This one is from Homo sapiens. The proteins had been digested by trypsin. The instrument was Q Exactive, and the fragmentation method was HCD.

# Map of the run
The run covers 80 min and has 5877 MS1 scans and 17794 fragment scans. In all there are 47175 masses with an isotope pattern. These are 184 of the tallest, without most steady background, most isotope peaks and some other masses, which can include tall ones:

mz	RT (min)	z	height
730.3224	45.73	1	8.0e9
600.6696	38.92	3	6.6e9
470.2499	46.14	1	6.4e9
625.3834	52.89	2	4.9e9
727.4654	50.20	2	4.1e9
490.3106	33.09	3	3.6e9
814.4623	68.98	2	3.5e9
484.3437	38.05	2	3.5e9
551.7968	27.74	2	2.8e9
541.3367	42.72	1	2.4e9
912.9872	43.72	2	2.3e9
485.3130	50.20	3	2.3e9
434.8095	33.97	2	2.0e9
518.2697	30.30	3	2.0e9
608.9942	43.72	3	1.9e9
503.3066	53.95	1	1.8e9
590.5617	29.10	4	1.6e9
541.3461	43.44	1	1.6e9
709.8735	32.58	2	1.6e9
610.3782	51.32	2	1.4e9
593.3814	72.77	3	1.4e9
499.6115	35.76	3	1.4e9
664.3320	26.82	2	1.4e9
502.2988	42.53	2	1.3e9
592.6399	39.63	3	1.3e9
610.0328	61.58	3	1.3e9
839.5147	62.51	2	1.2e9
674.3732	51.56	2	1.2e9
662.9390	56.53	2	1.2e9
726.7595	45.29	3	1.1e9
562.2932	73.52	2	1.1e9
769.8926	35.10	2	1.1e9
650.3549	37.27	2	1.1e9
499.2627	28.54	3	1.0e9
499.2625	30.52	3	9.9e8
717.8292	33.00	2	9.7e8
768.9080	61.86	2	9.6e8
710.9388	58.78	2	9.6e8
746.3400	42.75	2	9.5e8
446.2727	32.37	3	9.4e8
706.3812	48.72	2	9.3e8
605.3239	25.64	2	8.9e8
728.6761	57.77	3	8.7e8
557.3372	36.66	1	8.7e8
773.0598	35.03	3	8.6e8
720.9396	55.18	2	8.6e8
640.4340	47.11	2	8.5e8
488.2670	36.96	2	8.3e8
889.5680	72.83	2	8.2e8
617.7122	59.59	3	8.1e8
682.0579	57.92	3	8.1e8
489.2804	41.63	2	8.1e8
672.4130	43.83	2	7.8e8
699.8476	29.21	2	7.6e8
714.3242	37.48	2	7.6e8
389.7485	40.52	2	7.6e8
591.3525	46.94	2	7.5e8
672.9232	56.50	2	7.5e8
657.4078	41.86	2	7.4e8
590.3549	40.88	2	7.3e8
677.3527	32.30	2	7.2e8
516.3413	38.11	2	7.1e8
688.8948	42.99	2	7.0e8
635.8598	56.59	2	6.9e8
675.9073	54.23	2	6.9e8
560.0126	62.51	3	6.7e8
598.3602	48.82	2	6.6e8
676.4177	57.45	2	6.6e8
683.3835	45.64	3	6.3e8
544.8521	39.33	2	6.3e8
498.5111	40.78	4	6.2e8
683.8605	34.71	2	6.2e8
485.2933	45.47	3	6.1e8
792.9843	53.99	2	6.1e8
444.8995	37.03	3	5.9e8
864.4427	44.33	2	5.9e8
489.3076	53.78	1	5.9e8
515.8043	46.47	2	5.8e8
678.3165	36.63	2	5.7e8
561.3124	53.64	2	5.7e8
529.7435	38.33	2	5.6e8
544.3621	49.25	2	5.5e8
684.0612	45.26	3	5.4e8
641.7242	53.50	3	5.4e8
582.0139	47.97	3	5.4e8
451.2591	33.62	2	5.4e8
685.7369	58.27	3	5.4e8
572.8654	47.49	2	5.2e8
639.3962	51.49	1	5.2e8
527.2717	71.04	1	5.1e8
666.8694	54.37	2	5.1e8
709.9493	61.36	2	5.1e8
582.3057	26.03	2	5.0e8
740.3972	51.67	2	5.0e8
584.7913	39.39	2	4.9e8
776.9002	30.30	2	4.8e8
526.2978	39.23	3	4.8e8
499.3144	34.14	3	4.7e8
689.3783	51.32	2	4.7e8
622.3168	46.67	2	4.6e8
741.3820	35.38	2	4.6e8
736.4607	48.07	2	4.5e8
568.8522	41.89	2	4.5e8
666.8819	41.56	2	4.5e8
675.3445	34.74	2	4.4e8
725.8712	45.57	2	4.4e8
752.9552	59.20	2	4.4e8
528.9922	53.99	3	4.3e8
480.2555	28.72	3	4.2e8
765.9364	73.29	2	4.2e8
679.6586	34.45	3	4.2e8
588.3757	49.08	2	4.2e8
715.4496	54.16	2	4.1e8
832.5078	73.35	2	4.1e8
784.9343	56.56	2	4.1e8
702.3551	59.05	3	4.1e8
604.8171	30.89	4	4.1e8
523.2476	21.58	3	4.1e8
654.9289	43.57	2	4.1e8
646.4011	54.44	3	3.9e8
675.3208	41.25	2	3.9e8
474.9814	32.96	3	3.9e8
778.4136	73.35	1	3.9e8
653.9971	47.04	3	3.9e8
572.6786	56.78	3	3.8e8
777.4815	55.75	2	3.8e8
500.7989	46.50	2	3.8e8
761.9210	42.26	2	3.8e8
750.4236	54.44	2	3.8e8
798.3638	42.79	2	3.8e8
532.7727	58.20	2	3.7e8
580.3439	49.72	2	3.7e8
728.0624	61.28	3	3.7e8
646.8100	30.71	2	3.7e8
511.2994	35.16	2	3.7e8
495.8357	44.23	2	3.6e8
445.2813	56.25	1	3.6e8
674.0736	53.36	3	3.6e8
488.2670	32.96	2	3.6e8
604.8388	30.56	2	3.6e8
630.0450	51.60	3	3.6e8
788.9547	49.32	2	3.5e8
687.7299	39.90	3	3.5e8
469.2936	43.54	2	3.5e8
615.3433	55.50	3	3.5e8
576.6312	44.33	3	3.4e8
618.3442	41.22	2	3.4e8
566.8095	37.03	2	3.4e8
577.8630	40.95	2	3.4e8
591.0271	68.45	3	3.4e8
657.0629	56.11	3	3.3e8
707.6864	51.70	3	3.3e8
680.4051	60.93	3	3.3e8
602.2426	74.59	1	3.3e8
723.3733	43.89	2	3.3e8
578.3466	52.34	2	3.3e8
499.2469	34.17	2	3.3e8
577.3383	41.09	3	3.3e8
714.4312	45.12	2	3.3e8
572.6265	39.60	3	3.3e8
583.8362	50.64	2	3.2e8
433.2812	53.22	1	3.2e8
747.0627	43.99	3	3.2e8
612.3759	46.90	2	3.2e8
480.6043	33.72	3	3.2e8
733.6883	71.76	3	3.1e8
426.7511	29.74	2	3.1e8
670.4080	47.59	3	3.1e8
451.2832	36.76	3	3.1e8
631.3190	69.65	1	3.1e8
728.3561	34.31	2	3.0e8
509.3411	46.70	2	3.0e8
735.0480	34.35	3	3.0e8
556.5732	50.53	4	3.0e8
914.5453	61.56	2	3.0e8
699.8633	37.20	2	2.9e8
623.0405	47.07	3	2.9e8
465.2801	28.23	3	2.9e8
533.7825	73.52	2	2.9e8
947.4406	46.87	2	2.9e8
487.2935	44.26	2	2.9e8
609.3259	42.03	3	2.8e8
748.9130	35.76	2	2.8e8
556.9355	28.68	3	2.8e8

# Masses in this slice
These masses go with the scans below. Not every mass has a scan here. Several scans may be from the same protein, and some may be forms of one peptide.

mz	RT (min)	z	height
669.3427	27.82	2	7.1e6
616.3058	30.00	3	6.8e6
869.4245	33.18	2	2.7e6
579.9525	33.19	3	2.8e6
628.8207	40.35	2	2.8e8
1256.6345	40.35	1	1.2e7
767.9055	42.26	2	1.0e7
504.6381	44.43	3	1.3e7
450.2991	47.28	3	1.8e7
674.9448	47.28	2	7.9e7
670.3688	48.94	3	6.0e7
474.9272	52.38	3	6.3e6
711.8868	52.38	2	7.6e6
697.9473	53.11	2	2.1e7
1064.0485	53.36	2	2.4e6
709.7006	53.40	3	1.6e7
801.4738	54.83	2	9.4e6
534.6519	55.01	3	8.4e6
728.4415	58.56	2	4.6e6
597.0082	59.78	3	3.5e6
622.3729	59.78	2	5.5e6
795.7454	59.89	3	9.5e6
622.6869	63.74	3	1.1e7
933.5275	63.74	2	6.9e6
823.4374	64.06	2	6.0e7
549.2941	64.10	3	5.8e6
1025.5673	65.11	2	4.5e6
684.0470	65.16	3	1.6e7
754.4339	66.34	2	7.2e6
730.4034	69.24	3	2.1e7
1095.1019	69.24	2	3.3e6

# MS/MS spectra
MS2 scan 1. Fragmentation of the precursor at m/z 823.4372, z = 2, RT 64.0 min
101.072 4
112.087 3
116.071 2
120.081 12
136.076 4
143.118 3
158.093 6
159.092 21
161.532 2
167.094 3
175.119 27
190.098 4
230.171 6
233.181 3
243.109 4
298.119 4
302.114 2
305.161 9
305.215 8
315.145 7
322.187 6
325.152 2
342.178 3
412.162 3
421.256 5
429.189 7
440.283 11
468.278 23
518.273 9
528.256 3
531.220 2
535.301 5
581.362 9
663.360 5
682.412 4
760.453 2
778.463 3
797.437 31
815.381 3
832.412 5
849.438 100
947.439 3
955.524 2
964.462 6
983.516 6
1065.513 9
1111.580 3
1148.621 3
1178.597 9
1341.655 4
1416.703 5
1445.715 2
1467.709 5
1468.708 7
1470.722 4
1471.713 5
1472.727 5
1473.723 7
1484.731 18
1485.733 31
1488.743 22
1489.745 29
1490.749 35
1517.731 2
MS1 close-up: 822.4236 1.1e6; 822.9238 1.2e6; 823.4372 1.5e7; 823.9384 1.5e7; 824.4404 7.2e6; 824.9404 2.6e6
Ion assignments: 175.119 (y1 +R), 322.187 (y2 +F), 421.256 (y3 +V), 535.301 (y4 +N), 663.360 (y5 +Q), 849.438 (y6 +W), 964.462 (y7 +D), 1065.513 (y8 +T), 1178.597 (y9 +I), 468.278 (b1 +[TMTpro]-Y), 581.362 (b2 +I), 682.412 (b3 +T), 797.437 (b4 +D), 983.516 (b5 +W), 1111.580 (b6 +Q), 158.093 (y1-NH3), 305.161 (y2-NH3), 518.273 (y4-NH3), 832.412 (y6-NH3), 947.439 (y7-NH3), 440.283 (a1), 955.524 (a5), 243.109 (int. QN), 302.114 (int. DW), 315.145 (int. WQ), 342.178 (int. QNV), 429.189 (int. WQN), 528.256 (int. WQNV), 531.220 (int. TDWQ), 101.072 (Imm-Q), 112.087 (Imm-R-NH3), 120.081 (Imm-F), 136.076 (Imm-Y), 159.092 (Imm-W), 305.215 (whole tag)
Likeliest peptide: [TMTpro]-YITDWQNVFR
Conf.: confident
Protein: Programmed cell death protein 6 (PDCD6, O75340)

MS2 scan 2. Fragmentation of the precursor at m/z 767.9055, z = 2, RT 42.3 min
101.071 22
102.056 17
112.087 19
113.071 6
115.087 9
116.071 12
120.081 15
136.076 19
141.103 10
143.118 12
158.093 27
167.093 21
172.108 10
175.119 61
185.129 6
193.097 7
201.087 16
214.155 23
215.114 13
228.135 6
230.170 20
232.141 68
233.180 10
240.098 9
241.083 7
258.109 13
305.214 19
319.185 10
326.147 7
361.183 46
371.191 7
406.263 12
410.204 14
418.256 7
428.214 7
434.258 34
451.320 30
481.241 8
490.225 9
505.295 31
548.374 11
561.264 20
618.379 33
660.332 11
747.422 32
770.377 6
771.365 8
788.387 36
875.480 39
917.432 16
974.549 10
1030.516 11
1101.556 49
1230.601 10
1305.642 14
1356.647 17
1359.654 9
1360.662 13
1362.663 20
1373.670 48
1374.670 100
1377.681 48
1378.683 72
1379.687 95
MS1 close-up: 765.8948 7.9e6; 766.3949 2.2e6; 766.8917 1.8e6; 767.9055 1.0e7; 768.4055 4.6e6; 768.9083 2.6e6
Ion assignments: 175.119 (y1 +R), 232.141 (y2 +G), 361.183 (y3 +E), 490.225 (y4 +E), 561.264 (y5 +A), 660.332 (y6 +V), 788.387 (y7 +Q), 917.432 (y8 +E), 1030.516 (y9 +L), 1101.556 (y10 +A), 434.258 (b1 +[TMTpro]-E), 505.295 (b2 +A), 618.379 (b3 +L), 747.422 (b4 +E), 875.480 (b5 +Q), 974.549 (b6 +V), 158.093 (y1-NH3), 215.114 (y2-NH3), 770.377 (y7-H2O), 771.365 (y7-NH3), 406.263 (a1), 185.129 (int. AL), 201.087 (int. AE), 228.135 (int. QV), 240.098 (int. EQ-H2O), 258.109 (int. EQ), 371.191 (int. LEQ), 428.214 (int. EQVA), 101.071 (Imm-Q), 102.056 (Imm-E), 112.087 (Imm-R-NH3), 305.214 (whole tag)
Likeliest peptide: [TMTpro]-EALEQVAEEGR
Conf.: confident
Protein: Inositol 1,4,5-trisphosphate receptor-interacting protein (ITPRIP, Q8IWB1)

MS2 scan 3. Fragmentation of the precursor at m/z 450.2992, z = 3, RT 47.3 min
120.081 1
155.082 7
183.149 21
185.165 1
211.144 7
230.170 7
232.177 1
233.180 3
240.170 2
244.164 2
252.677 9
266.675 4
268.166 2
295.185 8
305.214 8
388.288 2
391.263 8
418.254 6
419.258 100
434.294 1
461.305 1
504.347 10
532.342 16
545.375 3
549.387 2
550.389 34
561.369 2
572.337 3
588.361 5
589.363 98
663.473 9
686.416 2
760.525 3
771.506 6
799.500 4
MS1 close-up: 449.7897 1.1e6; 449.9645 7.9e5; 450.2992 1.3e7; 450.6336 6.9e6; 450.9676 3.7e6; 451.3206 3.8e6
Ion assignments: 550.389 (y2 +VK[TMTpro]), 663.473 (y3 +L), 760.525 (y4 +P), 419.258 (b1 +[TMTpro]-N), 532.342 (b2 +I), 589.363 (b3 +G), 686.416 (b4 +P), 799.500 (b5 +L), 434.294 (y1-NH3), 572.337 (b3-NH3), 391.263 (a1), 504.347 (a2), 561.369 (a3), 771.506 (a5), 155.082 (int. GP), 183.149 (int. PL-CO), 211.144 (int. PL), 268.166 (int. IGP), 305.214 (whole tag)
Likeliest peptide: [TMTpro]-NIGPLVK[TMTpro]
Conf.: confident
Protein: NADH-ubiquinone oxidoreductase 75 kDa subunit, mitochondrial (NDUFS1, P28331)

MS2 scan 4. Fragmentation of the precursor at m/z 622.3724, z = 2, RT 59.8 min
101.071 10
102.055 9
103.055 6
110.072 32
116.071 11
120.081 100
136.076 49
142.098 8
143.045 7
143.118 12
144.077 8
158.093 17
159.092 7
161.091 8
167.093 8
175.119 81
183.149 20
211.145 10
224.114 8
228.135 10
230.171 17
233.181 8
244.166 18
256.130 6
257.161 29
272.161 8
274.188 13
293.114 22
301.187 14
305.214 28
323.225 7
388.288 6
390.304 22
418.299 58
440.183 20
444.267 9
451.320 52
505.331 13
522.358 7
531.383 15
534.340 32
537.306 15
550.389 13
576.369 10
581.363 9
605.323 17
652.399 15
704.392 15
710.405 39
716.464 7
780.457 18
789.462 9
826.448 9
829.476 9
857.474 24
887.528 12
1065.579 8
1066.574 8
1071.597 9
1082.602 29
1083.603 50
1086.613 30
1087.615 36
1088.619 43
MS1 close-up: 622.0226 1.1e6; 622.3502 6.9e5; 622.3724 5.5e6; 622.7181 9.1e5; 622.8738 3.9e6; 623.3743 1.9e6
Ion assignments: 175.119 (y1 +R), 274.188 (y2 +V), 534.340 (y4 +FI), 826.448 (y6 +YE), 418.299 (b1 +[TMTpro]-L), 581.363 (b2 +Y), 710.405 (b3 +E), 857.474 (b4 +F), 158.093 (y1-NH3), 257.161 (y2-NH3), 390.304 (a1), 829.476 (a4), 440.183 (int. YEF), 102.055 (Imm-E), 120.081 (Imm-F), 136.076 (Imm-Y), 305.214 (whole tag)
Likeliest peptide: [TMTpro]-LYEFIVR
Conf.: confident
Protein: DNA topoisomerase 3-alpha (TOP3A, Q13472)

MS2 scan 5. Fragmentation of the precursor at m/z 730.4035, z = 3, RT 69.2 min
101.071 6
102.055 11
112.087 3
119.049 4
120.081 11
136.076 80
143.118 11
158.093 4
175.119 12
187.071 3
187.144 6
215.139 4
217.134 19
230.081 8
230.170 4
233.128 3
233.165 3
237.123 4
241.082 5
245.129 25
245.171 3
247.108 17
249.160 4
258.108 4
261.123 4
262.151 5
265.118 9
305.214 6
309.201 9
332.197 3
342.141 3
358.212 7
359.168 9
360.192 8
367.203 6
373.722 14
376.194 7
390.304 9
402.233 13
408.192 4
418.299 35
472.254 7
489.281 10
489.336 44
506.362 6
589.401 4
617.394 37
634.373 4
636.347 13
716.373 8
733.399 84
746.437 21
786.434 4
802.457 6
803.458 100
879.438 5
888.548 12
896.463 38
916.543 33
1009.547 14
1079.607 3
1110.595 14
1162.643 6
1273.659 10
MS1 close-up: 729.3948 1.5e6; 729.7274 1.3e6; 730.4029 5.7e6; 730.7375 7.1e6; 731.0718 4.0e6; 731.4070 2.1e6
Ion assignments: 175.119 (y1 +R), 262.151 (y2 +S), 376.194 (y3 +N), 489.281 (y4 +I), 636.347 (y5 +F), 733.399 (y6 +P), 367.203 (y6^2), 896.463 (y7 +Y), 1009.547 (y8 +L), 1110.595 (y9 +T), 1273.659 (y10 +Y), 418.299 (b1 +[TMTpro]-L), 489.336 (b2 +A), 617.394 (b3 +Q), 746.437 (b4 +E), 803.458 (b5 +G), 916.543 (b6 +I), 1079.607 (b7 +Y), 158.093 (y1-NH3), 359.168 (y3-NH3), 472.254 (y4-NH3), 716.373 (y6-NH3), 879.438 (y7-NH3), 786.434 (b5-NH3), 1162.643 (b8-H2O), 390.304 (a1), 589.401 (a3), 888.548 (a6), 187.071 (int. EG), 187.144 (int. TL-CO), 215.139 (int. TL), 217.134 (int. PF-CO), 233.128 (int. YP-CO), 237.123 (int. YT-CO), 245.129 (int. PF), 247.108 (int. YT-H2O), 258.108 (int. QE), 261.123 (int. YP), 265.118 (int. YT), 358.212 (int. PFI), 408.192 (int. YPF), 101.071 (Imm-Q), 102.055 (Imm-E), 112.087 (Imm-R-NH3), 120.081 (Imm-F), 136.076 (Imm-Y), 305.214 (whole tag)
Likeliest peptide: [TMTpro]-LAQEGIYTLYPFINSR
Conf.: confident
Protein: RNA cytosine C(5)-methyltransferase NSUN2 (NSUN2, Q08J23)

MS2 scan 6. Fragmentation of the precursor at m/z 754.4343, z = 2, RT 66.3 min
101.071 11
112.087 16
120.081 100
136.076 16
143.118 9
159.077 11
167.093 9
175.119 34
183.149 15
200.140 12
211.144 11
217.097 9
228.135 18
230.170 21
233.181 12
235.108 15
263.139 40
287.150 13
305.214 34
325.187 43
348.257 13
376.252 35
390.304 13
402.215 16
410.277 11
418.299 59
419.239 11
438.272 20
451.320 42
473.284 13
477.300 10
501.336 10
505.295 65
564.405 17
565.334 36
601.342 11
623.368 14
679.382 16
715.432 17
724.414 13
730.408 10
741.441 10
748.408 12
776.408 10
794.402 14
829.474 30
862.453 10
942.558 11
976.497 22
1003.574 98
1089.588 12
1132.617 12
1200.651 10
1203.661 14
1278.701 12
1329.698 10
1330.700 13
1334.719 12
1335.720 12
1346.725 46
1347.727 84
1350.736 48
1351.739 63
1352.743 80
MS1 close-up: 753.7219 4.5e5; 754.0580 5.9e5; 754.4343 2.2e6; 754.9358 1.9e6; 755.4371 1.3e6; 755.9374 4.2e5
Ion assignments: 263.139 (y2 +PF), 419.239 (y3 +R), 1003.574 (y8), 1132.617 (y9 +E), 376.252 (b1 +[TMTpro]-A), 505.295 (b2 +E), 715.432 (b4 +PL), 829.474 (b5 +N), 942.558 (b6 +L), 623.368 (b8^2 +FR), 402.215 (y3-NH3), 776.408 (y6-NH3), 348.257 (a1), 477.300 (a2), 325.187 (int. PLN), 438.272 (int. PLNL), 741.441 (int. PLNLFR), 112.087 (Imm-R-NH3), 120.081 (Imm-F), 305.214 (whole tag)
Likeliest peptide: [TMTpro]-AEPLNLFRPF
Conf.: confident
Protein: Inositol 1,4,5-trisphosphate receptor-interacting protein (ITPRIP, Q8IWB1)

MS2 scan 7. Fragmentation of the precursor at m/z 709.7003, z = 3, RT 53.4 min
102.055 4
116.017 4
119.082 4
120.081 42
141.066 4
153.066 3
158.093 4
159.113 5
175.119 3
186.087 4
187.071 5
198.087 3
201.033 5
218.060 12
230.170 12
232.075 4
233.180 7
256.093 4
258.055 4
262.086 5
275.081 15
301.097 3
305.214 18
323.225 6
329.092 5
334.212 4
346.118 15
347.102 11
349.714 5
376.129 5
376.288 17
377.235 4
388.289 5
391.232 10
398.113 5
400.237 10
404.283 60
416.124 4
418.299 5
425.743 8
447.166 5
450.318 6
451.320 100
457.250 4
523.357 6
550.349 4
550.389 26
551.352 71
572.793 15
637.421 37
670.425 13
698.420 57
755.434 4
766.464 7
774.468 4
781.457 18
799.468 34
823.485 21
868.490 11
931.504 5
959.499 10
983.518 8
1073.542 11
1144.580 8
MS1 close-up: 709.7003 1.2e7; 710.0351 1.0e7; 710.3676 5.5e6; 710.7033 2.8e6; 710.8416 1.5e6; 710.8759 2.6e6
Ion assignments: 451.320 (y1 +K[TMTpro]), 550.389 (y2 +V), 637.421 (y3 +S), 766.464 (y4 +E), 823.485 (y5 +G), 983.518 (y6 +C[Carbamidomethyl]), 404.283 (b1 +[TMTpro]-V), 551.352 (b2 +F), 698.420 (b3 +F), 799.468 (b4 +T), 959.499 (b5 +C[Carbamidomethyl]), 1073.542 (b6 +N), 1144.580 (b7 +A), 781.457 (b4-H2O), 376.288 (a1), 523.357 (a2), 670.425 (a3), 931.504 (a5), 158.093 (int. NA-CO), 186.087 (int. NA), 187.071 (int. GE), 218.060 (int. C[Carbamidomethyl]G), 232.075 (int. AC[Carbamidomethyl]), 262.086 (int. TC[Carbamidomethyl]), 275.081 (int. C[Carbamidomethyl]N), 329.092 (int. C[Carbamidomethyl]GE-H2O), 346.118 (int. C[Carbamidomethyl]NA), 347.102 (int. C[Carbamidomethyl]GE), 376.129 (int. TC[Carbamidomethyl]N), 447.166 (int. TC[Carbamidomethyl]NA), 102.055 (Imm-E), 120.081 (Imm-F), 305.214 (whole tag)
Likeliest peptide: [TMTpro]-VFFTC[Carbamidomethyl]NAC[Carbamidomethyl]GESVK[TMTpro]
Conf.: confident
Protein: Cell growth-regulating nucleolar protein (LYAR, Q9NX58)

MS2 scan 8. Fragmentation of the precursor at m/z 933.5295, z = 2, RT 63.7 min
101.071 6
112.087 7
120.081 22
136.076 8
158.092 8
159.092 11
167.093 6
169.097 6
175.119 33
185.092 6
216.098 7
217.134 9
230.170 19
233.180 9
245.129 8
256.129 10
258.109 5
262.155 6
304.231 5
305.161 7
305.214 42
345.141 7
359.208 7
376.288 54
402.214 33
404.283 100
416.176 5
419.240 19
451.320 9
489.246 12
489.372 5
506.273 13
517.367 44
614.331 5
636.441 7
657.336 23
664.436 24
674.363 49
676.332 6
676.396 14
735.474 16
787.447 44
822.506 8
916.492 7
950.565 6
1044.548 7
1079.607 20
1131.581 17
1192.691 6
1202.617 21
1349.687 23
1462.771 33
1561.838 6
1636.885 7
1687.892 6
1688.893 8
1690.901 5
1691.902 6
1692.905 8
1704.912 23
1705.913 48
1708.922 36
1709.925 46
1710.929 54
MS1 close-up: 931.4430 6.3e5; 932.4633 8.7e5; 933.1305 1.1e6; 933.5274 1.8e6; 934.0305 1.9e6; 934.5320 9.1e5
Ion assignments: 175.119 (y1 +R), 419.240 (y3 +PF), 506.273 (y4 +S), 674.363 (y6 +PA), 787.447 (y7 +I), 916.492 (y8 +E), 1044.548 (y9 +Q), 1131.581 (y10 +S), 1202.617 (y11 +A), 1349.687 (y12 +F), 1462.771 (y13 +L), 404.283 (b1 +[TMTpro]-V), 517.367 (b2 +L), 664.436 (b3 +F), 735.474 (b4 +A), 822.506 (b5 +S), 950.565 (b6 +Q), 1079.607 (b7 +E), 1192.691 (b8 +I), 158.092 (y1-NH3), 305.161 (y2-NH3), 402.214 (y3-NH3), 489.246 (y4-NH3), 657.336 (y6-NH3), 376.288 (a1), 489.372 (a2), 636.441 (a3), 169.097 (int. PA), 185.092 (int. SP), 216.098 (int. SQ), 217.134 (int. PF-CO), 245.129 (int. PF), 256.129 (int. PAS), 258.109 (int. QE), 345.141 (int. SQE), 416.176 (int. ASQE), 101.071 (Imm-Q), 112.087 (Imm-R-NH3), 120.081 (Imm-F), 305.214 (whole tag)
Likeliest peptide: [TMTpro]-VLFASQEIPASPFR
Conf.: confident
Protein: Filamin-B (FLNB, O75369)

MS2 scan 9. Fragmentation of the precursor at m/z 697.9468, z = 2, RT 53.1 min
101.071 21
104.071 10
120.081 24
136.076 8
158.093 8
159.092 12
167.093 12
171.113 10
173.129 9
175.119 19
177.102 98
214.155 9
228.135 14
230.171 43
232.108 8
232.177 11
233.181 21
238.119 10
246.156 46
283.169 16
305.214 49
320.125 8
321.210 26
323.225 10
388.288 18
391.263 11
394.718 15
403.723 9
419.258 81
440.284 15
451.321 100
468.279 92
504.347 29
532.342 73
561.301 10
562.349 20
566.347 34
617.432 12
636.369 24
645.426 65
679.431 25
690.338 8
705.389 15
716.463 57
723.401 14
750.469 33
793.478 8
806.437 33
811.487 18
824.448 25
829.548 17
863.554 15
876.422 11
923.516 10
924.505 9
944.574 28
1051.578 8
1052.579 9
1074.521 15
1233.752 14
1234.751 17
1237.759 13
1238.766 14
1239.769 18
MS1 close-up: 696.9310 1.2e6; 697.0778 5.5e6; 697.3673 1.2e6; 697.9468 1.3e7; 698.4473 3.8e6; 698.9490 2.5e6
Ion assignments: 451.321 (y1 +K[TMTpro]), 566.347 (y2 +D), 679.431 (y3 +L), 750.469 (y4 +A), 863.554 (y5 +L), 419.258 (b1 +[TMTpro]-N), 532.342 (b2 +L), 645.426 (b3 +L), 716.463 (b4 +A), 829.548 (b5 +L), 944.574 (b6 +D), 391.263 (a1), 504.347 (a2), 617.432 (a3), 305.214 (whole tag)
Likeliest peptide: [TMTpro]-NLLALDK[TMTpro]
Conf.: confident
Protein: Myoferlin (MYOF, Q9NZM1)

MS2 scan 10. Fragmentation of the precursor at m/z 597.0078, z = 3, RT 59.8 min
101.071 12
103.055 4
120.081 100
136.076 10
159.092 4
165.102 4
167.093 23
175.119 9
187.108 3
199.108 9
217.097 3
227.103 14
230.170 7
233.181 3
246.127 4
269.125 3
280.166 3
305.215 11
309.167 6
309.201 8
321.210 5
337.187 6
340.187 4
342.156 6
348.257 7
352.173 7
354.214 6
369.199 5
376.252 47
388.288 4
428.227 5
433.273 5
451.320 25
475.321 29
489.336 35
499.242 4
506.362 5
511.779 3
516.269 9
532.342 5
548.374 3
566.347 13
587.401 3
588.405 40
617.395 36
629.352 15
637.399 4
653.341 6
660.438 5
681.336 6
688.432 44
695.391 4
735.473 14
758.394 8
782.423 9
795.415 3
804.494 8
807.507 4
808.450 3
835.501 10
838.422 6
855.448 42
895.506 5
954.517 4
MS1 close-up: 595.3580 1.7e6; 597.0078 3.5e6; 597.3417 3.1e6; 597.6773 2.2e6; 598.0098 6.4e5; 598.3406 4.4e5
Ion assignments: 175.119 (y1 +R), 369.199 (y2 +H[Carbamidomethyl]), 516.269 (y3 +F), 629.352 (y4 +I), 758.394 (y5 +E), 855.448 (y6 +P), 428.227 (y6^2), 954.517 (y7 +V), 376.252 (b1 +[TMTpro]-A), 489.336 (b2 +I), 617.395 (b3 +Q), 688.432 (b4 +A), 835.501 (b5 +F), 352.173 (y2-NH3), 499.242 (y3-NH3), 838.422 (y6-NH3), 348.257 (a1), 660.438 (a4), 807.507 (a5), 199.108 (int. PE-CO), 227.103 (int. PE), 340.187 (int. PEI), 342.156 (int. FH[Carbamidomethyl]), 681.336 (int. PEIFH[Carbamidomethyl]), 101.071 (Imm-Q), 120.081 (Imm-F), 305.215 (whole tag)
Likeliest peptide: [TMTpro]-AIQAFVPEIFH[Carbamidomethyl]R
Conf.: fairly confident
Protein: DNA topoisomerase 3-alpha (TOP3A, Q13472)

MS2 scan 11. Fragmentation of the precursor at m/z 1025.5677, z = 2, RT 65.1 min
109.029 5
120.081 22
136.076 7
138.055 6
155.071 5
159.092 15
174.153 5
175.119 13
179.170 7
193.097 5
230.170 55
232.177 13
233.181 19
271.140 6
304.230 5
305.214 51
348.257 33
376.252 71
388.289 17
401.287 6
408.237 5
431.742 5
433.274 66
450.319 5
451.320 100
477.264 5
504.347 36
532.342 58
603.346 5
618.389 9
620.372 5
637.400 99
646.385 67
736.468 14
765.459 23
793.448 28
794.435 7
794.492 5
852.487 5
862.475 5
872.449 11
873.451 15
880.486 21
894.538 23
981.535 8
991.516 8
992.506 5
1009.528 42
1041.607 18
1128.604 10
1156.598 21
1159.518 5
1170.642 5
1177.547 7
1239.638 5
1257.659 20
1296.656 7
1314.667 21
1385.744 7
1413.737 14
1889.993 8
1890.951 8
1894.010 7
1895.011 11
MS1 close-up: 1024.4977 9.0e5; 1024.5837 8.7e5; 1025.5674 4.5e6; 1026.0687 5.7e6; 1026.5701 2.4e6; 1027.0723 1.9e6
Ion assignments: 451.320 (y1 +K[TMTpro]), 637.400 (y2 +W), 736.468 (y3 +V), 894.538 (y5 +TG), 1041.607 (y6 +F), 1170.642 (y7 +E), 376.252 (b1 +[TMTpro]-A), 433.274 (b2 +G), 532.342 (b3 +V), 646.385 (b4 +N), 793.448 (b5 +F), 880.486 (b6 +S), 1009.528 (b7 +E), 1156.598 (b8 +F), 1314.667 (b10 +TG), 1413.737 (b11 +V), 620.372 (y2-NH3), 862.475 (b6-H2O), 991.516 (b7-H2O), 992.506 (b7-NH3), 1239.638 (b9-H2O), 1296.656 (b10-H2O), 348.257 (a1), 504.347 (a3), 618.389 (a4), 765.459 (a5), 852.487 (a6), 981.535 (a7), 1128.604 (a8), 1385.744 (a11), 271.140 (int. GVN), 120.081 (Imm-F), 159.092 (Imm-W), 305.214 (whole tag)
Likeliest peptide: [TMTpro]-AGVNFSEFTGVWK[TMTpro]
Conf.: confident
Protein: Programmed cell death protein 6 (PDCD6, O75340)

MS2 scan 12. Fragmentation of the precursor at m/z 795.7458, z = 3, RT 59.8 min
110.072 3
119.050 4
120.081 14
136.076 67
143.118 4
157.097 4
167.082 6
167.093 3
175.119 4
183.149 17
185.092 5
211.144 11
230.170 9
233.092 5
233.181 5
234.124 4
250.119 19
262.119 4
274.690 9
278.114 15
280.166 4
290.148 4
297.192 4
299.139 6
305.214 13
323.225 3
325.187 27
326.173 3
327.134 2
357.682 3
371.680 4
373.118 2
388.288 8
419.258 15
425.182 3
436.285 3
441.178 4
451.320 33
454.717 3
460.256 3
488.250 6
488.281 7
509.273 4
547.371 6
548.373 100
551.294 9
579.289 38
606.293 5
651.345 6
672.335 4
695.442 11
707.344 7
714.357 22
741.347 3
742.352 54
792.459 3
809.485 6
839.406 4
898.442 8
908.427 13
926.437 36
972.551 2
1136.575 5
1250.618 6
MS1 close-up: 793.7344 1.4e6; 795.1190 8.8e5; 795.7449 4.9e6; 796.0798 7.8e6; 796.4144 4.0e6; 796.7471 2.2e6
Ion assignments: 451.320 (y1 +K[TMTpro]), 548.373 (y2 +P), 274.690 (y2^2), 695.442 (y3 +F), 809.485 (y4 +N), 972.551 (y5 +Y), 419.258 (b1 +[TMTpro]-N), 579.289 (b2 +C[Carbamidomethyl]), 742.352 (b3 +Y), 839.406 (b4 +P), 926.437 (b5 +S), 1136.575 (b7 +PL), 1250.618 (b8 +N), 792.459 (y4-NH3), 908.427 (b5-H2O), 551.294 (a2), 714.357 (a3), 898.442 (a5), 157.097 (int. PS-CO), 167.082 (int. PS-H2O), 183.149 (int. PL-CO), 185.092 (int. PS), 211.144 (int. PL), 234.124 (int. NF-CO), 250.119 (int. NY-CO), 262.119 (int. NF), 278.114 (int. NY), 299.139 (int. YY-CO), 325.187 (int. PLN), 327.134 (int. YY), 425.182 (int. YNF), 441.178 (int. NYY), 488.250 (int. PLNY), 509.273 (int. PSPLN), 672.335 (int. PSPLNY), 120.081 (Imm-F), 136.076 (Imm-Y), 305.214 (whole tag)
Likeliest peptide: [TMTpro]-NC[Carbamidomethyl]YPSPLNYYNFPK[TMTpro]
Conf.: confident
Protein: Methionine aminopeptidase 1 (METAP1, P53582)

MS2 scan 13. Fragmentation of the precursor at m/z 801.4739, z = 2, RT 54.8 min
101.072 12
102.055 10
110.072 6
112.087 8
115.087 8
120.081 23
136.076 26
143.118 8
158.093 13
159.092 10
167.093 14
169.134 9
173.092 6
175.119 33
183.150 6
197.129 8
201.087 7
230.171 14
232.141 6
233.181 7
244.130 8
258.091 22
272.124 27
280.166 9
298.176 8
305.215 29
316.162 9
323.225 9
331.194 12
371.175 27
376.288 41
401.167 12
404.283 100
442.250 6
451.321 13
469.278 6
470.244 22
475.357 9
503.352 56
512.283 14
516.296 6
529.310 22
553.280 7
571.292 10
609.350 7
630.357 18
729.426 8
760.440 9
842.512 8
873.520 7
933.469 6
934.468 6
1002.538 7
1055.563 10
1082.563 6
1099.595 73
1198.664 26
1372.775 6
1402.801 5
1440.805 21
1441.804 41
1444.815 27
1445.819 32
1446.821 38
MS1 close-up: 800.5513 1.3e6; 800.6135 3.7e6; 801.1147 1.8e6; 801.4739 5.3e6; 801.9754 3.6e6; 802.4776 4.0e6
Ion assignments: 175.119 (y1 +R), 232.141 (y2 +G), 529.310 (y5 +PVT), 630.357 (y6 +T), 729.426 (y7 +V), 842.512 (y8 +L), 1002.538 (y9 +C[Carbamidomethyl]), 1099.595 (y10 +P), 1198.664 (y11 +V), 404.283 (b1 +[TMTpro]-V), 503.352 (b2 +V), 760.440 (b4 +PC[Carbamidomethyl]), 873.520 (b5 +L), 158.093 (y1-NH3), 316.162 (y3-NH3), 512.283 (y5-NH3), 1082.563 (y10-NH3), 376.288 (a1), 475.357 (a2), 169.134 (int. VP-CO), 197.129 (int. VP), 258.091 (int. PC[Carbamidomethyl]), 280.166 (int. VTP-H2O), 298.176 (int. VTP), 371.175 (int. PC[Carbamidomethyl]L), 470.244 (int. VPC[Carbamidomethyl]L), 571.292 (int. PC[Carbamidomethyl]LVT), 112.087 (Imm-R-NH3), 305.215 (whole tag)
Likeliest peptide: [TMTpro]-VVPC[Carbamidomethyl]LVTPVTGR
Conf.: confident
Protein: Filamin-B (FLNB, O75369)

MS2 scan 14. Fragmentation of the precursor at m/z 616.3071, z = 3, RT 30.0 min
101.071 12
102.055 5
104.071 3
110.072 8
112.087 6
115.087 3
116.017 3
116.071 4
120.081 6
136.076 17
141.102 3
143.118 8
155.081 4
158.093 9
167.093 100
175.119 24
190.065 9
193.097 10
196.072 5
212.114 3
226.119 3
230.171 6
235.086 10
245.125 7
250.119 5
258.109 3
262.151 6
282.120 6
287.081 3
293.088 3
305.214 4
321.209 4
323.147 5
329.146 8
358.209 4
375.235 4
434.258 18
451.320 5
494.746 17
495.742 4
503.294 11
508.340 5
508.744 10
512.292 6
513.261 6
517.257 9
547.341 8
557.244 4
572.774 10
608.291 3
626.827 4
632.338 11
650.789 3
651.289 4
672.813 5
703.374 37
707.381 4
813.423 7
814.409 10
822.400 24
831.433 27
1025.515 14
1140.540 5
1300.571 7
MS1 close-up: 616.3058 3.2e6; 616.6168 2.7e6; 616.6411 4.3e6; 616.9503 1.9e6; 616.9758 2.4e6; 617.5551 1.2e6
Ion assignments: 175.119 (y1 +R), 262.151 (y2 +S), 375.235 (y3 +L), 503.294 (y4 +Q), 632.338 (y5 +E), 703.374 (y6 +A), 831.433 (y7 +Q), 1025.515 (y8 +H[Carbamidomethyl]), 513.261 (y8^2), 1140.540 (y9 +D), 1300.571 (y10 +C[Carbamidomethyl]), 650.789 (y10^2), 434.258 (b1 +[TMTpro]-E), 547.341 (b2 +I), 822.400 (b4 +C[Carbamidomethyl]D), 508.744 (b5^2 +H[Carbamidomethyl]), 572.774 (b6^2 +Q), 608.291 (b7^2 +A), 672.813 (b8^2 +E), 158.093 (y1-NH3), 245.125 (y2-NH3), 358.209 (y3-NH3), 813.423 (y7-H2O), 814.409 (y7-NH3), 258.109 (int. EQ), 323.147 (int. H[Carbamidomethyl]Q), 329.146 (int. QAE), 101.071 (Imm-Q), 102.055 (Imm-E), 110.072 (Imm-H), 112.087 (Imm-R-NH3), 305.214 (whole tag), 651.289 (y10^2 M+1)
Likeliest peptide: [TMTpro]-EIC[Carbamidomethyl]DH[Carbamidomethyl]QAEQLSR
Conf.: fairly confident
Protein: Cytospin-B (SPECC1, Q5M775)

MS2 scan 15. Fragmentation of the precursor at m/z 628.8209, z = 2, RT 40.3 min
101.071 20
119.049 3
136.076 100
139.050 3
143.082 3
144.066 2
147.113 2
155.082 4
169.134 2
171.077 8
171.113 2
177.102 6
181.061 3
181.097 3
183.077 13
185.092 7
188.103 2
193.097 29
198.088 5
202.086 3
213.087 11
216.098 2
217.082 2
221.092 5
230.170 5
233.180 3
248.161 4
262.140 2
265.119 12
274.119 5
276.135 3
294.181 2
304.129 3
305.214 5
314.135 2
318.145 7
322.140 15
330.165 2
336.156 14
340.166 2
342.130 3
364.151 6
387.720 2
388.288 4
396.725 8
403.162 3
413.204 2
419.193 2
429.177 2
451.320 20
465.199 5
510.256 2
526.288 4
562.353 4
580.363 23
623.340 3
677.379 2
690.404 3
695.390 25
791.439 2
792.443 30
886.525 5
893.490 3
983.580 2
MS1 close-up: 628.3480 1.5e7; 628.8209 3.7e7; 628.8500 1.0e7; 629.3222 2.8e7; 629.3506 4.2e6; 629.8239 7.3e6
Ion assignments: 451.320 (y1 +K[TMTpro]), 580.363 (y2 +E), 695.390 (y3 +D), 792.443 (y4 +P), 396.725 (y4^2), 893.490 (y5 +T), 144.066 (b1 +[Acetyl]-T), 364.151 (b3 +GY), 465.199 (b4 +T), 562.353 (y2-H2O), 677.379 (y3-H2O), 387.720 (y4-H2O^2), 183.077 (b2-H2O), 336.156 (a3), 185.092 (int. PD-CO), 193.097 (int. GY-CO), 213.087 (int. PD), 221.092 (int. GY), 265.119 (int. YT), 304.129 (int. GYT-H2O), 314.135 (int. TPD), 322.140 (int. GYT), 342.130 (int. PDE), 419.193 (int. GYTP), 136.076 (Imm-Y), 305.214 (whole tag)
Likeliest peptide: [Acetyl]-TGYTPDEK[TMTpro]
Conf.: confident
Protein: NADH dehydrogenase [ubiquinone] 1 beta subcomplex subunit 6 (NDUFB6, O95139)

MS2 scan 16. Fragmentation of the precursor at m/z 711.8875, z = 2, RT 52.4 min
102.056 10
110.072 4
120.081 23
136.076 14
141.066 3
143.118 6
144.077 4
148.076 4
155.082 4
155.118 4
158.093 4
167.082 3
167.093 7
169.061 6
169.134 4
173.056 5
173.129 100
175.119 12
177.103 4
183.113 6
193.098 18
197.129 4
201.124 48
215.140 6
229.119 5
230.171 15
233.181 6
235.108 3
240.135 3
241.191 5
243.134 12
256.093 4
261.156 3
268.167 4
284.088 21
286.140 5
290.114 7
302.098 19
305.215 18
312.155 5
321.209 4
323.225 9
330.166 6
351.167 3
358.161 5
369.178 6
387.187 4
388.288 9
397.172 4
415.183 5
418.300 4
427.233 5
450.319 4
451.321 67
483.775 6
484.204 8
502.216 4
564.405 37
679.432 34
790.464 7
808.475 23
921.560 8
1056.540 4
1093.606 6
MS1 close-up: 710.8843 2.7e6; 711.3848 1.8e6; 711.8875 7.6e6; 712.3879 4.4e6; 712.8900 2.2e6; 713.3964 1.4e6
Ion assignments: 451.321 (y1 +K[TMTpro]), 564.405 (y2 +L), 679.432 (y3 +D), 808.475 (y4 +E), 921.560 (y5 +L), 1093.606 (y7 +GD), 201.124 (b2 +SL), 330.166 (b3 +E), 387.187 (b4 +G), 502.216 (b5 +D), 790.464 (y4-H2O), 183.113 (b2-H2O), 312.155 (b3-H2O), 369.178 (b4-H2O), 484.204 (b5-H2O), 173.129 (a2), 173.056 (int. GD), 215.140 (int. LE-CO), 229.119 (int. DL), 243.134 (int. LE), 284.088 (int. EGD-H2O), 286.140 (int. GDL), 302.098 (int. EGD), 358.161 (int. DLE), 415.183 (int. LEGD), 102.056 (Imm-E), 305.215 (whole tag)
Likeliest peptide: SLEGDLEDLK[TMTpro]
Conf.: confident
Protein: Lamin-B1 (LMNB1, P20700)

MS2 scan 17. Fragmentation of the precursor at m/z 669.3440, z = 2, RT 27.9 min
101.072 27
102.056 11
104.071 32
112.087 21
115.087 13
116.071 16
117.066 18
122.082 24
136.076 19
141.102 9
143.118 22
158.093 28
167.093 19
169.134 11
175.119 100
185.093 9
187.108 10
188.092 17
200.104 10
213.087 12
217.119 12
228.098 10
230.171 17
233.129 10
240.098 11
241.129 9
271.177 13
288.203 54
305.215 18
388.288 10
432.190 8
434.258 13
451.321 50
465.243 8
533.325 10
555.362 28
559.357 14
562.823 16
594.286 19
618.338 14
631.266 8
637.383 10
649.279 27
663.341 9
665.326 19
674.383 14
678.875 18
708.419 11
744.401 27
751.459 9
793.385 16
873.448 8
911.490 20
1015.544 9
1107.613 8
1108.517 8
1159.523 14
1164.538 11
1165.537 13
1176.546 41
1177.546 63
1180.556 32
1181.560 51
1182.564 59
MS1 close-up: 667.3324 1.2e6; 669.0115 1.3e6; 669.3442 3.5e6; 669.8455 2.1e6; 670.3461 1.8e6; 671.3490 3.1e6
Ion assignments: 175.119 (y1 +R), 288.203 (y2 +L), 744.401 (y6), 873.448 (y7 +E), 465.243 (b1 +[TMTpro]-C[Carbamidomethyl]), 594.286 (b2 +E), 665.326 (b3 +A), 793.385 (b4 +Q), 158.093 (y1-NH3), 271.177 (y2-NH3), 101.072 (Imm-Q), 102.056 (Imm-E), 112.087 (Imm-R-NH3), 305.215 (whole tag)
Likeliest peptide: [TMTpro]-C[Carbamidomethyl]EAQQELR
Conf.: confident
Protein: Cytospin-B (SPECC1, Q5M775)

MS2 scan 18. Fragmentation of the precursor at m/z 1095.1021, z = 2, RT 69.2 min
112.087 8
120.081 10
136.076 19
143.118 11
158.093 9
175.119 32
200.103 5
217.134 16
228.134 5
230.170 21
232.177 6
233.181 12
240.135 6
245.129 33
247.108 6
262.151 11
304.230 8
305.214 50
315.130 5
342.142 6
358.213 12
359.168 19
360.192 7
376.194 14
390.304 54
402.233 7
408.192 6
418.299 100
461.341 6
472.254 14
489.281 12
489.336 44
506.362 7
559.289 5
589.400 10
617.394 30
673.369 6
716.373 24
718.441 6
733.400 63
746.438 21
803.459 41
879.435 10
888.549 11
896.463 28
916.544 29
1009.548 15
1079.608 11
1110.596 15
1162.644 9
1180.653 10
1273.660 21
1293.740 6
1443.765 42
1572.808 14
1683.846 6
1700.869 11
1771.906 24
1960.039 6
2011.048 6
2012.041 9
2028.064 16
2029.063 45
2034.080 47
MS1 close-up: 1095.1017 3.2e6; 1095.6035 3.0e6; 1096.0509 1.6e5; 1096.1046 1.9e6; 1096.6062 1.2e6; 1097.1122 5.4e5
The same neutral mass as scan 5, at another charge and at about the same time. Recurring here: scan 5's y2, y3, y4, y6, y7, y8, y9 and y10.
Ion assignments: 175.119 (y1 +R), 262.151 (y2 +S), 376.194 (y3 +N), 489.281 (y4 +I), 733.400 (y6 +PF), 896.463 (y7 +Y), 1009.548 (y8 +L), 1110.596 (y9 +T), 1273.660 (y10 +Y), 1443.765 (y12 +GI), 1572.808 (y13 +E), 1700.869 (y14 +Q), 1771.906 (y15 +A), 418.299 (b1 +[TMTpro]-L), 489.336 (b2 +A), 617.394 (b3 +Q), 746.438 (b4 +E), 803.459 (b5 +G), 916.544 (b6 +I), 1079.608 (b7 +Y), 1180.653 (b8 +T), 1293.740 (b9 +L), 158.093 (y1-NH3), 359.168 (y3-NH3), 472.254 (y4-NH3), 716.373 (y6-NH3), 879.435 (y7-NH3), 1683.846 (y14-NH3), 1162.644 (b8-H2O), 390.304 (a1), 461.341 (a2), 589.400 (a3), 718.441 (a4), 888.549 (a6), 200.103 (int. AQ), 217.134 (int. PF-CO), 228.134 (int. IN), 245.129 (int. PF), 315.130 (int. QEG), 358.213 (int. PFI), 408.192 (int. YPF), 559.289 (int. PFINS), 112.087 (Imm-R-NH3), 120.081 (Imm-F), 136.076 (Imm-Y), 305.214 (whole tag)
Likeliest peptide: [TMTpro]-LAQEGIYTLYPFINSR
Conf.: confident
Protein: RNA cytosine C(5)-methyltransferase NSUN2 (NSUN2, Q08J23)

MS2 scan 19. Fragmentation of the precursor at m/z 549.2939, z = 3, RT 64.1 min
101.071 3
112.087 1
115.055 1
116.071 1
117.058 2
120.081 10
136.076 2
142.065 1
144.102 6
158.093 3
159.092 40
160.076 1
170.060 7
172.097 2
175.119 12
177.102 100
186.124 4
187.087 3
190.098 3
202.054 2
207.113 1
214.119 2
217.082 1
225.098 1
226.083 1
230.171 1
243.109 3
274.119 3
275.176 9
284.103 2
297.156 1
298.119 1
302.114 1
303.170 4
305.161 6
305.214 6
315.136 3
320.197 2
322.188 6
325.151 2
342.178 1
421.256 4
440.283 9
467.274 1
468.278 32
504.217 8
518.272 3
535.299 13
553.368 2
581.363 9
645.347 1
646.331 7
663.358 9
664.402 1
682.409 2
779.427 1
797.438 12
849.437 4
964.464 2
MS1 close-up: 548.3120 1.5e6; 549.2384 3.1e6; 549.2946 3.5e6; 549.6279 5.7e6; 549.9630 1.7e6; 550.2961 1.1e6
Same neutral mass as scan 1, at another charge and at about the same time. Recurring here: that scan's b4, y1, y2, y3, y4, y5, y6 and y7.
Ion assignments: 175.119 (y1 +R), 322.188 (y2 +F), 421.256 (y3 +V), 535.299 (y4 +N), 663.358 (y5 +Q), 849.437 (y6 +W), 964.464 (y7 +D), 468.278 (b1 +[TMTpro]-Y), 581.363 (b2 +I), 682.409 (b3 +T), 797.438 (b4 +D), 158.093 (y1-NH3), 305.161 (y2-NH3), 518.272 (y4-NH3), 646.331 (y5-NH3), 664.402 (b3-H2O), 779.427 (b4-H2O), 440.283 (a1), 553.368 (a2), 186.124 (int. NV-CO), 214.119 (int. NV), 217.082 (int. TD), 243.109 (int. QN), 274.119 (int. DW-CO), 302.114 (int. DW), 342.178 (int. QNV), 101.071 (Imm-Q), 112.087 (Imm-R-NH3), 120.081 (Imm-F), 136.076 (Imm-Y), 159.092 (Imm-W), 305.214 (whole tag)
Likeliest peptide: [TMTpro]-YITDWQNVFR
Conf.: confident
Protein: Programmed cell death protein 6 (PDCD6, O75340)

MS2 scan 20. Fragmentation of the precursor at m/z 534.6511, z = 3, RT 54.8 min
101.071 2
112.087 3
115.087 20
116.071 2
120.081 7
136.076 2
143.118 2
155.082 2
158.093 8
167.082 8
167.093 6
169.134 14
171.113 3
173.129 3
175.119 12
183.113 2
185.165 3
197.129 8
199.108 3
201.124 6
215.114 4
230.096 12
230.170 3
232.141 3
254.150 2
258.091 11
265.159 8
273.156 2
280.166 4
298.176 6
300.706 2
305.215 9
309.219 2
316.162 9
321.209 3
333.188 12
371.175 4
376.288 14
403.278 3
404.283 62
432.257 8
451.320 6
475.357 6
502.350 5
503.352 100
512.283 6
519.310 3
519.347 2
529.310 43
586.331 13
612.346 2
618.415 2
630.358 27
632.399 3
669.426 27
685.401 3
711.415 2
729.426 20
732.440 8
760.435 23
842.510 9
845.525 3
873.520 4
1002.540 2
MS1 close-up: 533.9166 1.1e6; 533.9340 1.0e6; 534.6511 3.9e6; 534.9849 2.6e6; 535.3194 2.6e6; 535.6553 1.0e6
The same neutral mass as scan 13, at another charge and at about the same time. The peaks in common include that scan's b5, y1, y2, y5, y6, y7, y8 and y9.
Ion assignments: 175.119 (y1 +R), 232.141 (y2 +G), 333.188 (y3 +T), 432.257 (y4 +V), 529.310 (y5 +P), 265.159 (y5^2), 630.358 (y6 +T), 729.426 (y7 +V), 842.510 (y8 +L), 1002.540 (y9 +C[Carbamidomethyl]), 404.283 (b1 +[TMTpro]-V), 503.352 (b2 +V), 760.435 (b4 +PC[Carbamidomethyl]), 873.520 (b5 +L), 158.093 (y1-NH3), 215.114 (y2-NH3), 316.162 (y3-NH3), 512.283 (y5-NH3), 612.346 (y6-H2O), 711.415 (y7-H2O), 376.288 (a1), 475.357 (a2), 732.440 (a4), 845.525 (a5), 169.134 (int. VP-CO), 171.113 (int. TP-CO), 173.129 (int. VT-CO), 183.113 (int. VT-H2O), 197.129 (int. VP), 199.108 (int. TP), 201.124 (int. VT), 230.096 (int. PC[Carbamidomethyl]-CO), 258.091 (int. PC[Carbamidomethyl]), 280.166 (int. VTP-H2O), 298.176 (int. VTP), 371.175 (int. PC[Carbamidomethyl]L), 112.087 (Imm-R-NH3), 305.215 (whole tag)
Likeliest peptide: [TMTpro]-VVPC[Carbamidomethyl]LVTPVTGR
Conf.: confident
Protein: Filamin-B (FLNB, O75369)

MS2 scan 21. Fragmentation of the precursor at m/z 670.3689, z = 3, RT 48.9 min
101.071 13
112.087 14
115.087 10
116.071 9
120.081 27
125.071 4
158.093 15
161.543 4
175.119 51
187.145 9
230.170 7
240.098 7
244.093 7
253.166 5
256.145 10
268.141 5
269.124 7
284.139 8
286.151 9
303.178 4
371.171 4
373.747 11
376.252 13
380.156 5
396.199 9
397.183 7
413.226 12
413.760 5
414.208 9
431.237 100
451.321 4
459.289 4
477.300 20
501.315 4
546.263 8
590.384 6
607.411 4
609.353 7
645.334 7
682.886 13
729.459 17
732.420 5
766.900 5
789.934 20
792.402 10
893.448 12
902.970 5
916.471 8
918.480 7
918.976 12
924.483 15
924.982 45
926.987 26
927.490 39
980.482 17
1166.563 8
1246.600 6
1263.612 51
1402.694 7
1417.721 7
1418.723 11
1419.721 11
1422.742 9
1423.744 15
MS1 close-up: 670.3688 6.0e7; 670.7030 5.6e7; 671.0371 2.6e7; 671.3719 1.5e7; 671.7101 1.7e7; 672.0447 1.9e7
Ion assignments: 175.119 (y1 +R), 303.178 (y2 +Q), 431.237 (y3 +Q), 546.263 (y4 +D), 645.334 (y5 +V), 792.402 (y6 +F), 893.448 (y7 +T), 980.482 (y8 +S), 1166.563 (y9 +W), 1263.612 (y10 +P), 1419.721 (y11 +R), 766.900 (y12^2 +I), 376.252 (b1 +[TMTpro]-A), 477.300 (b2 +T), 590.384 (b3 +I), 373.747 (b4^2 +R), 609.353 (b8^2), 682.886 (b9^2 +F), 732.420 (b10^2 +V), 789.934 (b11^2 +D), 158.093 (y1-NH3), 286.151 (y2-NH3), 413.226 (y3-H2O), 414.208 (y3-NH3), 1402.694 (y11-NH3), 459.289 (b2-H2O), 729.459 (b4-NH3), 413.760 (b5-NH3^2), 244.093 (int. DQ), 256.145 (int. PW-CO), 284.139 (int. PW), 371.171 (int. PWS), 101.071 (Imm-Q), 112.087 (Imm-R-NH3), 120.081 (Imm-F)
Likeliest peptide: [TMTpro]-ATIRPWSTFVDQQR
Conf.: confident
Protein: Prenylated Rab acceptor protein 1 (RABAC1, Q9UI14)

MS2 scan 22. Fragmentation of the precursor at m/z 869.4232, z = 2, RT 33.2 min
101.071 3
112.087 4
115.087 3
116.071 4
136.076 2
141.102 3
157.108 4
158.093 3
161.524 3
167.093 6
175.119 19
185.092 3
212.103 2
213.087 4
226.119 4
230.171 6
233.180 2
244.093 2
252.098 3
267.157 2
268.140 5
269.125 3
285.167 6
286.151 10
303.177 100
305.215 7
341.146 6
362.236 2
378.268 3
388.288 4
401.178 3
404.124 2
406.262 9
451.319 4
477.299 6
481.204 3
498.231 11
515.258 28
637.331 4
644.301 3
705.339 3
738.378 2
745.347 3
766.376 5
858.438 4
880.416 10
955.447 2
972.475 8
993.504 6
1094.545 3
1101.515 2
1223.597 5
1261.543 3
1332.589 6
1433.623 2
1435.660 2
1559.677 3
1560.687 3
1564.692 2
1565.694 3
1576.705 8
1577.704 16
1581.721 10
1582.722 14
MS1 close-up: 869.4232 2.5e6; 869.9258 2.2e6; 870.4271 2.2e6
Ion assignments: 175.119 (y1 +R), 303.177 (y2 +Q), 515.258 (y4 +PD), 644.301 (y5 +E), 745.347 (y6 +T), 858.438 (y7 +L), 972.475 (y8 +N), 1101.515 (y9 +E), 1261.543 (y10 +C[Carbamidomethyl]), 1332.589 (y11 +A), 406.262 (b1 +[TMTpro]-T), 477.299 (b2 +A), 637.331 (b3 +C[Carbamidomethyl]), 766.376 (b4 +E), 880.416 (b5 +N), 993.504 (b6 +L), 1094.545 (b7 +T), 1223.597 (b8 +E), 1435.660 (b10 +PD), 157.108 (y1-H2O), 158.093 (y1-NH3), 285.167 (y2-H2O), 286.151 (y2-NH3), 401.178 (y3-NH3), 498.231 (y4-NH3), 955.447 (y8-NH3), 378.268 (a1), 738.378 (a4), 185.092 (int. PD-CO), 213.087 (int. PD), 244.093 (int. EN), 341.146 (int. PDQ), 404.124 (int. C[Carbamidomethyl]EN), 101.071 (Imm-Q), 112.087 (Imm-R-NH3), 305.215 (whole tag)
Likeliest peptide: [TMTpro]-TAC[Carbamidomethyl]ENLTEPDQR
Conf.: confident
Protein: DNA topoisomerase 3-alpha (TOP3A, Q13472)

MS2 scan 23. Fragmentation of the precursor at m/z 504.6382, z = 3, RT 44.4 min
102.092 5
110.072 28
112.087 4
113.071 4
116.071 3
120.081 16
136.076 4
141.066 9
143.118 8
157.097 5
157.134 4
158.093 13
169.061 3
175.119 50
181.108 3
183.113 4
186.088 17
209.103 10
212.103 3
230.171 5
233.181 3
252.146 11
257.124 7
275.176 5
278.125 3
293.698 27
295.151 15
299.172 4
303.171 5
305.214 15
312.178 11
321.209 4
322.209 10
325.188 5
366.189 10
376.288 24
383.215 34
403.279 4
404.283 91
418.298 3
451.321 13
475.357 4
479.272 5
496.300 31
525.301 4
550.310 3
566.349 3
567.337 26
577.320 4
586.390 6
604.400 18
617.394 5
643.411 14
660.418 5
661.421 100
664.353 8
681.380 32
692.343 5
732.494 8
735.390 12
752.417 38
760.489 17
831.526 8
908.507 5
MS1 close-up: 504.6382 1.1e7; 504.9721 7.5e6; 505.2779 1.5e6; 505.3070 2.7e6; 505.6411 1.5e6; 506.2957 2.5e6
Ion assignments: 175.119 (y1 +R), 312.178 (y2 +H), 383.215 (y3 +A), 496.300 (y4 +L), 567.337 (y5 +A), 681.380 (y6 +N), 752.417 (y7 +A), 908.507 (y9 +GV), 404.283 (b1 +[TMTpro]-V), 604.400 (b3 +VT), 661.421 (b4 +G), 760.489 (b5 +V), 831.526 (b6 +A), 158.093 (y1-NH3), 295.151 (y2-NH3), 366.189 (y3-NH3), 479.272 (y4-NH3), 550.310 (y5-NH3), 664.353 (y6-NH3), 735.390 (y7-NH3), 586.390 (b3-H2O), 643.411 (b4-H2O), 376.288 (a1), 475.357 (a2), 732.494 (a5), 157.097 (int. GV), 181.108 (int. AH-CO), 186.088 (int. AN), 209.103 (int. AH), 257.124 (int. ANA), 299.172 (int. NAL), 110.072 (Imm-H), 112.087 (Imm-R-NH3), 305.214 (whole tag)
Likeliest peptide: [TMTpro]-VVTGVANALAHR
Conf.: confident
Protein: Hemoglobin fetal subunit beta (P02081, Bos taurus) (or a close relative), a common contaminant

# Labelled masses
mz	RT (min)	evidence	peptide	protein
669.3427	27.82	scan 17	[TMTpro]-C[Carbamidomethyl]EAQQELR	SPECC1
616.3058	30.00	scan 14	[TMTpro]-EIC[Carbamidomethyl]DH[Carbamidomethyl]QAEQLSR	SPECC1
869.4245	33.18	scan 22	[TMTpro]-TAC[Carbamidomethyl]ENLTEPDQR	TOP3A
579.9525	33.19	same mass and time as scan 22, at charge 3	[TMTpro]-TAC[Carbamidomethyl]ENLTEPDQR	TOP3A
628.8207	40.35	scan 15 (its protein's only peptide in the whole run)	[Acetyl]-TGYTPDEK[TMTpro]	NDUFB6 (rests on one peptide)
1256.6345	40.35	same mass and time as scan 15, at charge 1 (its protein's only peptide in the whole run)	[Acetyl]-TGYTPDEK[TMTpro]	NDUFB6 (rests on one peptide)
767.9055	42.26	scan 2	[TMTpro]-EALEQVAEEGR	ITPRIP
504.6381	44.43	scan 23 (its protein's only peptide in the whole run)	[TMTpro]-VVTGVANALAHR	Hemoglobin fetal subunit beta (P02081) of Bos taurus (or a close relative), a contaminant (rests on one peptide)
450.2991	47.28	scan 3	[TMTpro]-NIGPLVK[TMTpro]	NDUFS1
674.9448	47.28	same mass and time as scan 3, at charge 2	[TMTpro]-NIGPLVK[TMTpro]	NDUFS1
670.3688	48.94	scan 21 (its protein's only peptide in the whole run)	[TMTpro]-ATIRPWSTFVDQQR	RABAC1 (rests on one peptide)
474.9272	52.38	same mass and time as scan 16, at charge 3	SLEGDLEDLK[TMTpro]	LMNB1
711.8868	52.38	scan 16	SLEGDLEDLK[TMTpro]	LMNB1
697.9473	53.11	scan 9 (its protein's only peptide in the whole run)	[TMTpro]-NLLALDK[TMTpro]	MYOF (rests on one peptide)
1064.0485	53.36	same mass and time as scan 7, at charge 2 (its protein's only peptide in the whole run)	[TMTpro]-VFFTC[Carbamidomethyl]NAC[Carbamidomethyl]GESVK[TMTpro]	LYAR (rests on one peptide)
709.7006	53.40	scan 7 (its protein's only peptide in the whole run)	[TMTpro]-VFFTC[Carbamidomethyl]NAC[Carbamidomethyl]GESVK[TMTpro]	LYAR (rests on one peptide)
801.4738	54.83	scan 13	[TMTpro]-VVPC[Carbamidomethyl]LVTPVTGR	FLNB
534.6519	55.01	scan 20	[TMTpro]-VVPC[Carbamidomethyl]LVTPVTGR	FLNB
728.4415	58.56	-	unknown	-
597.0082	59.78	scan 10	[TMTpro]-AIQAFVPEIFH[Carbamidomethyl]R	TOP3A
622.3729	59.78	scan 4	[TMTpro]-LYEFIVR	TOP3A
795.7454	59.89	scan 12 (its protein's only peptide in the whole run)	[TMTpro]-NC[Carbamidomethyl]YPSPLNYYNFPK[TMTpro]	METAP1 (rests on one peptide)
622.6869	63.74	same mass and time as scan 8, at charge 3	[TMTpro]-VLFASQEIPASPFR	FLNB
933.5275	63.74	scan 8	[TMTpro]-VLFASQEIPASPFR	FLNB
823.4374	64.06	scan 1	[TMTpro]-YITDWQNVFR	PDCD6
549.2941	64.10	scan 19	[TMTpro]-YITDWQNVFR	PDCD6
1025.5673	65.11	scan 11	[TMTpro]-AGVNFSEFTGVWK[TMTpro]	PDCD6
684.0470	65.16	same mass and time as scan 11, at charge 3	[TMTpro]-AGVNFSEFTGVWK[TMTpro]	PDCD6
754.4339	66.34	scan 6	[TMTpro]-AEPLNLFRPF	ITPRIP
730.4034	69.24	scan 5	[TMTpro]-LAQEGIYTLYPFINSR	NSUN2
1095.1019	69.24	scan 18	[TMTpro]-LAQEGIYTLYPFINSR	NSUN2

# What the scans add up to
- Scans 1, 11 and 19: 2 peptides of Programmed cell death protein 6 (PDCD6, O75340). These scans cover residues 78-100 of its 191 residues.
- Scans 2 and 6: 2 peptides of Inositol 1,4,5-trisphosphate receptor-interacting protein (ITPRIP, Q8IWB1). These scans cover residues 67-77 and 497-506 of its 547 residues.
- Scans 4, 10 and 22: 3 peptides of DNA topoisomerase 3-alpha (TOP3A, Q13472). These scans cover residues 188-199, 258-269 and 433-439 of its 1001 residues.
- Scans 8, 13 and 20: 2 peptides of Filamin-B (FLNB, O75369). These scans cover residues 823-836 and 988-999 of its 2602 residues.
- Scans 14 and 17: 2 peptides of Cytospin-B (SPECC1, Q5M775). These scans cover residues 631-642 and 740-747 of its 1068 residues.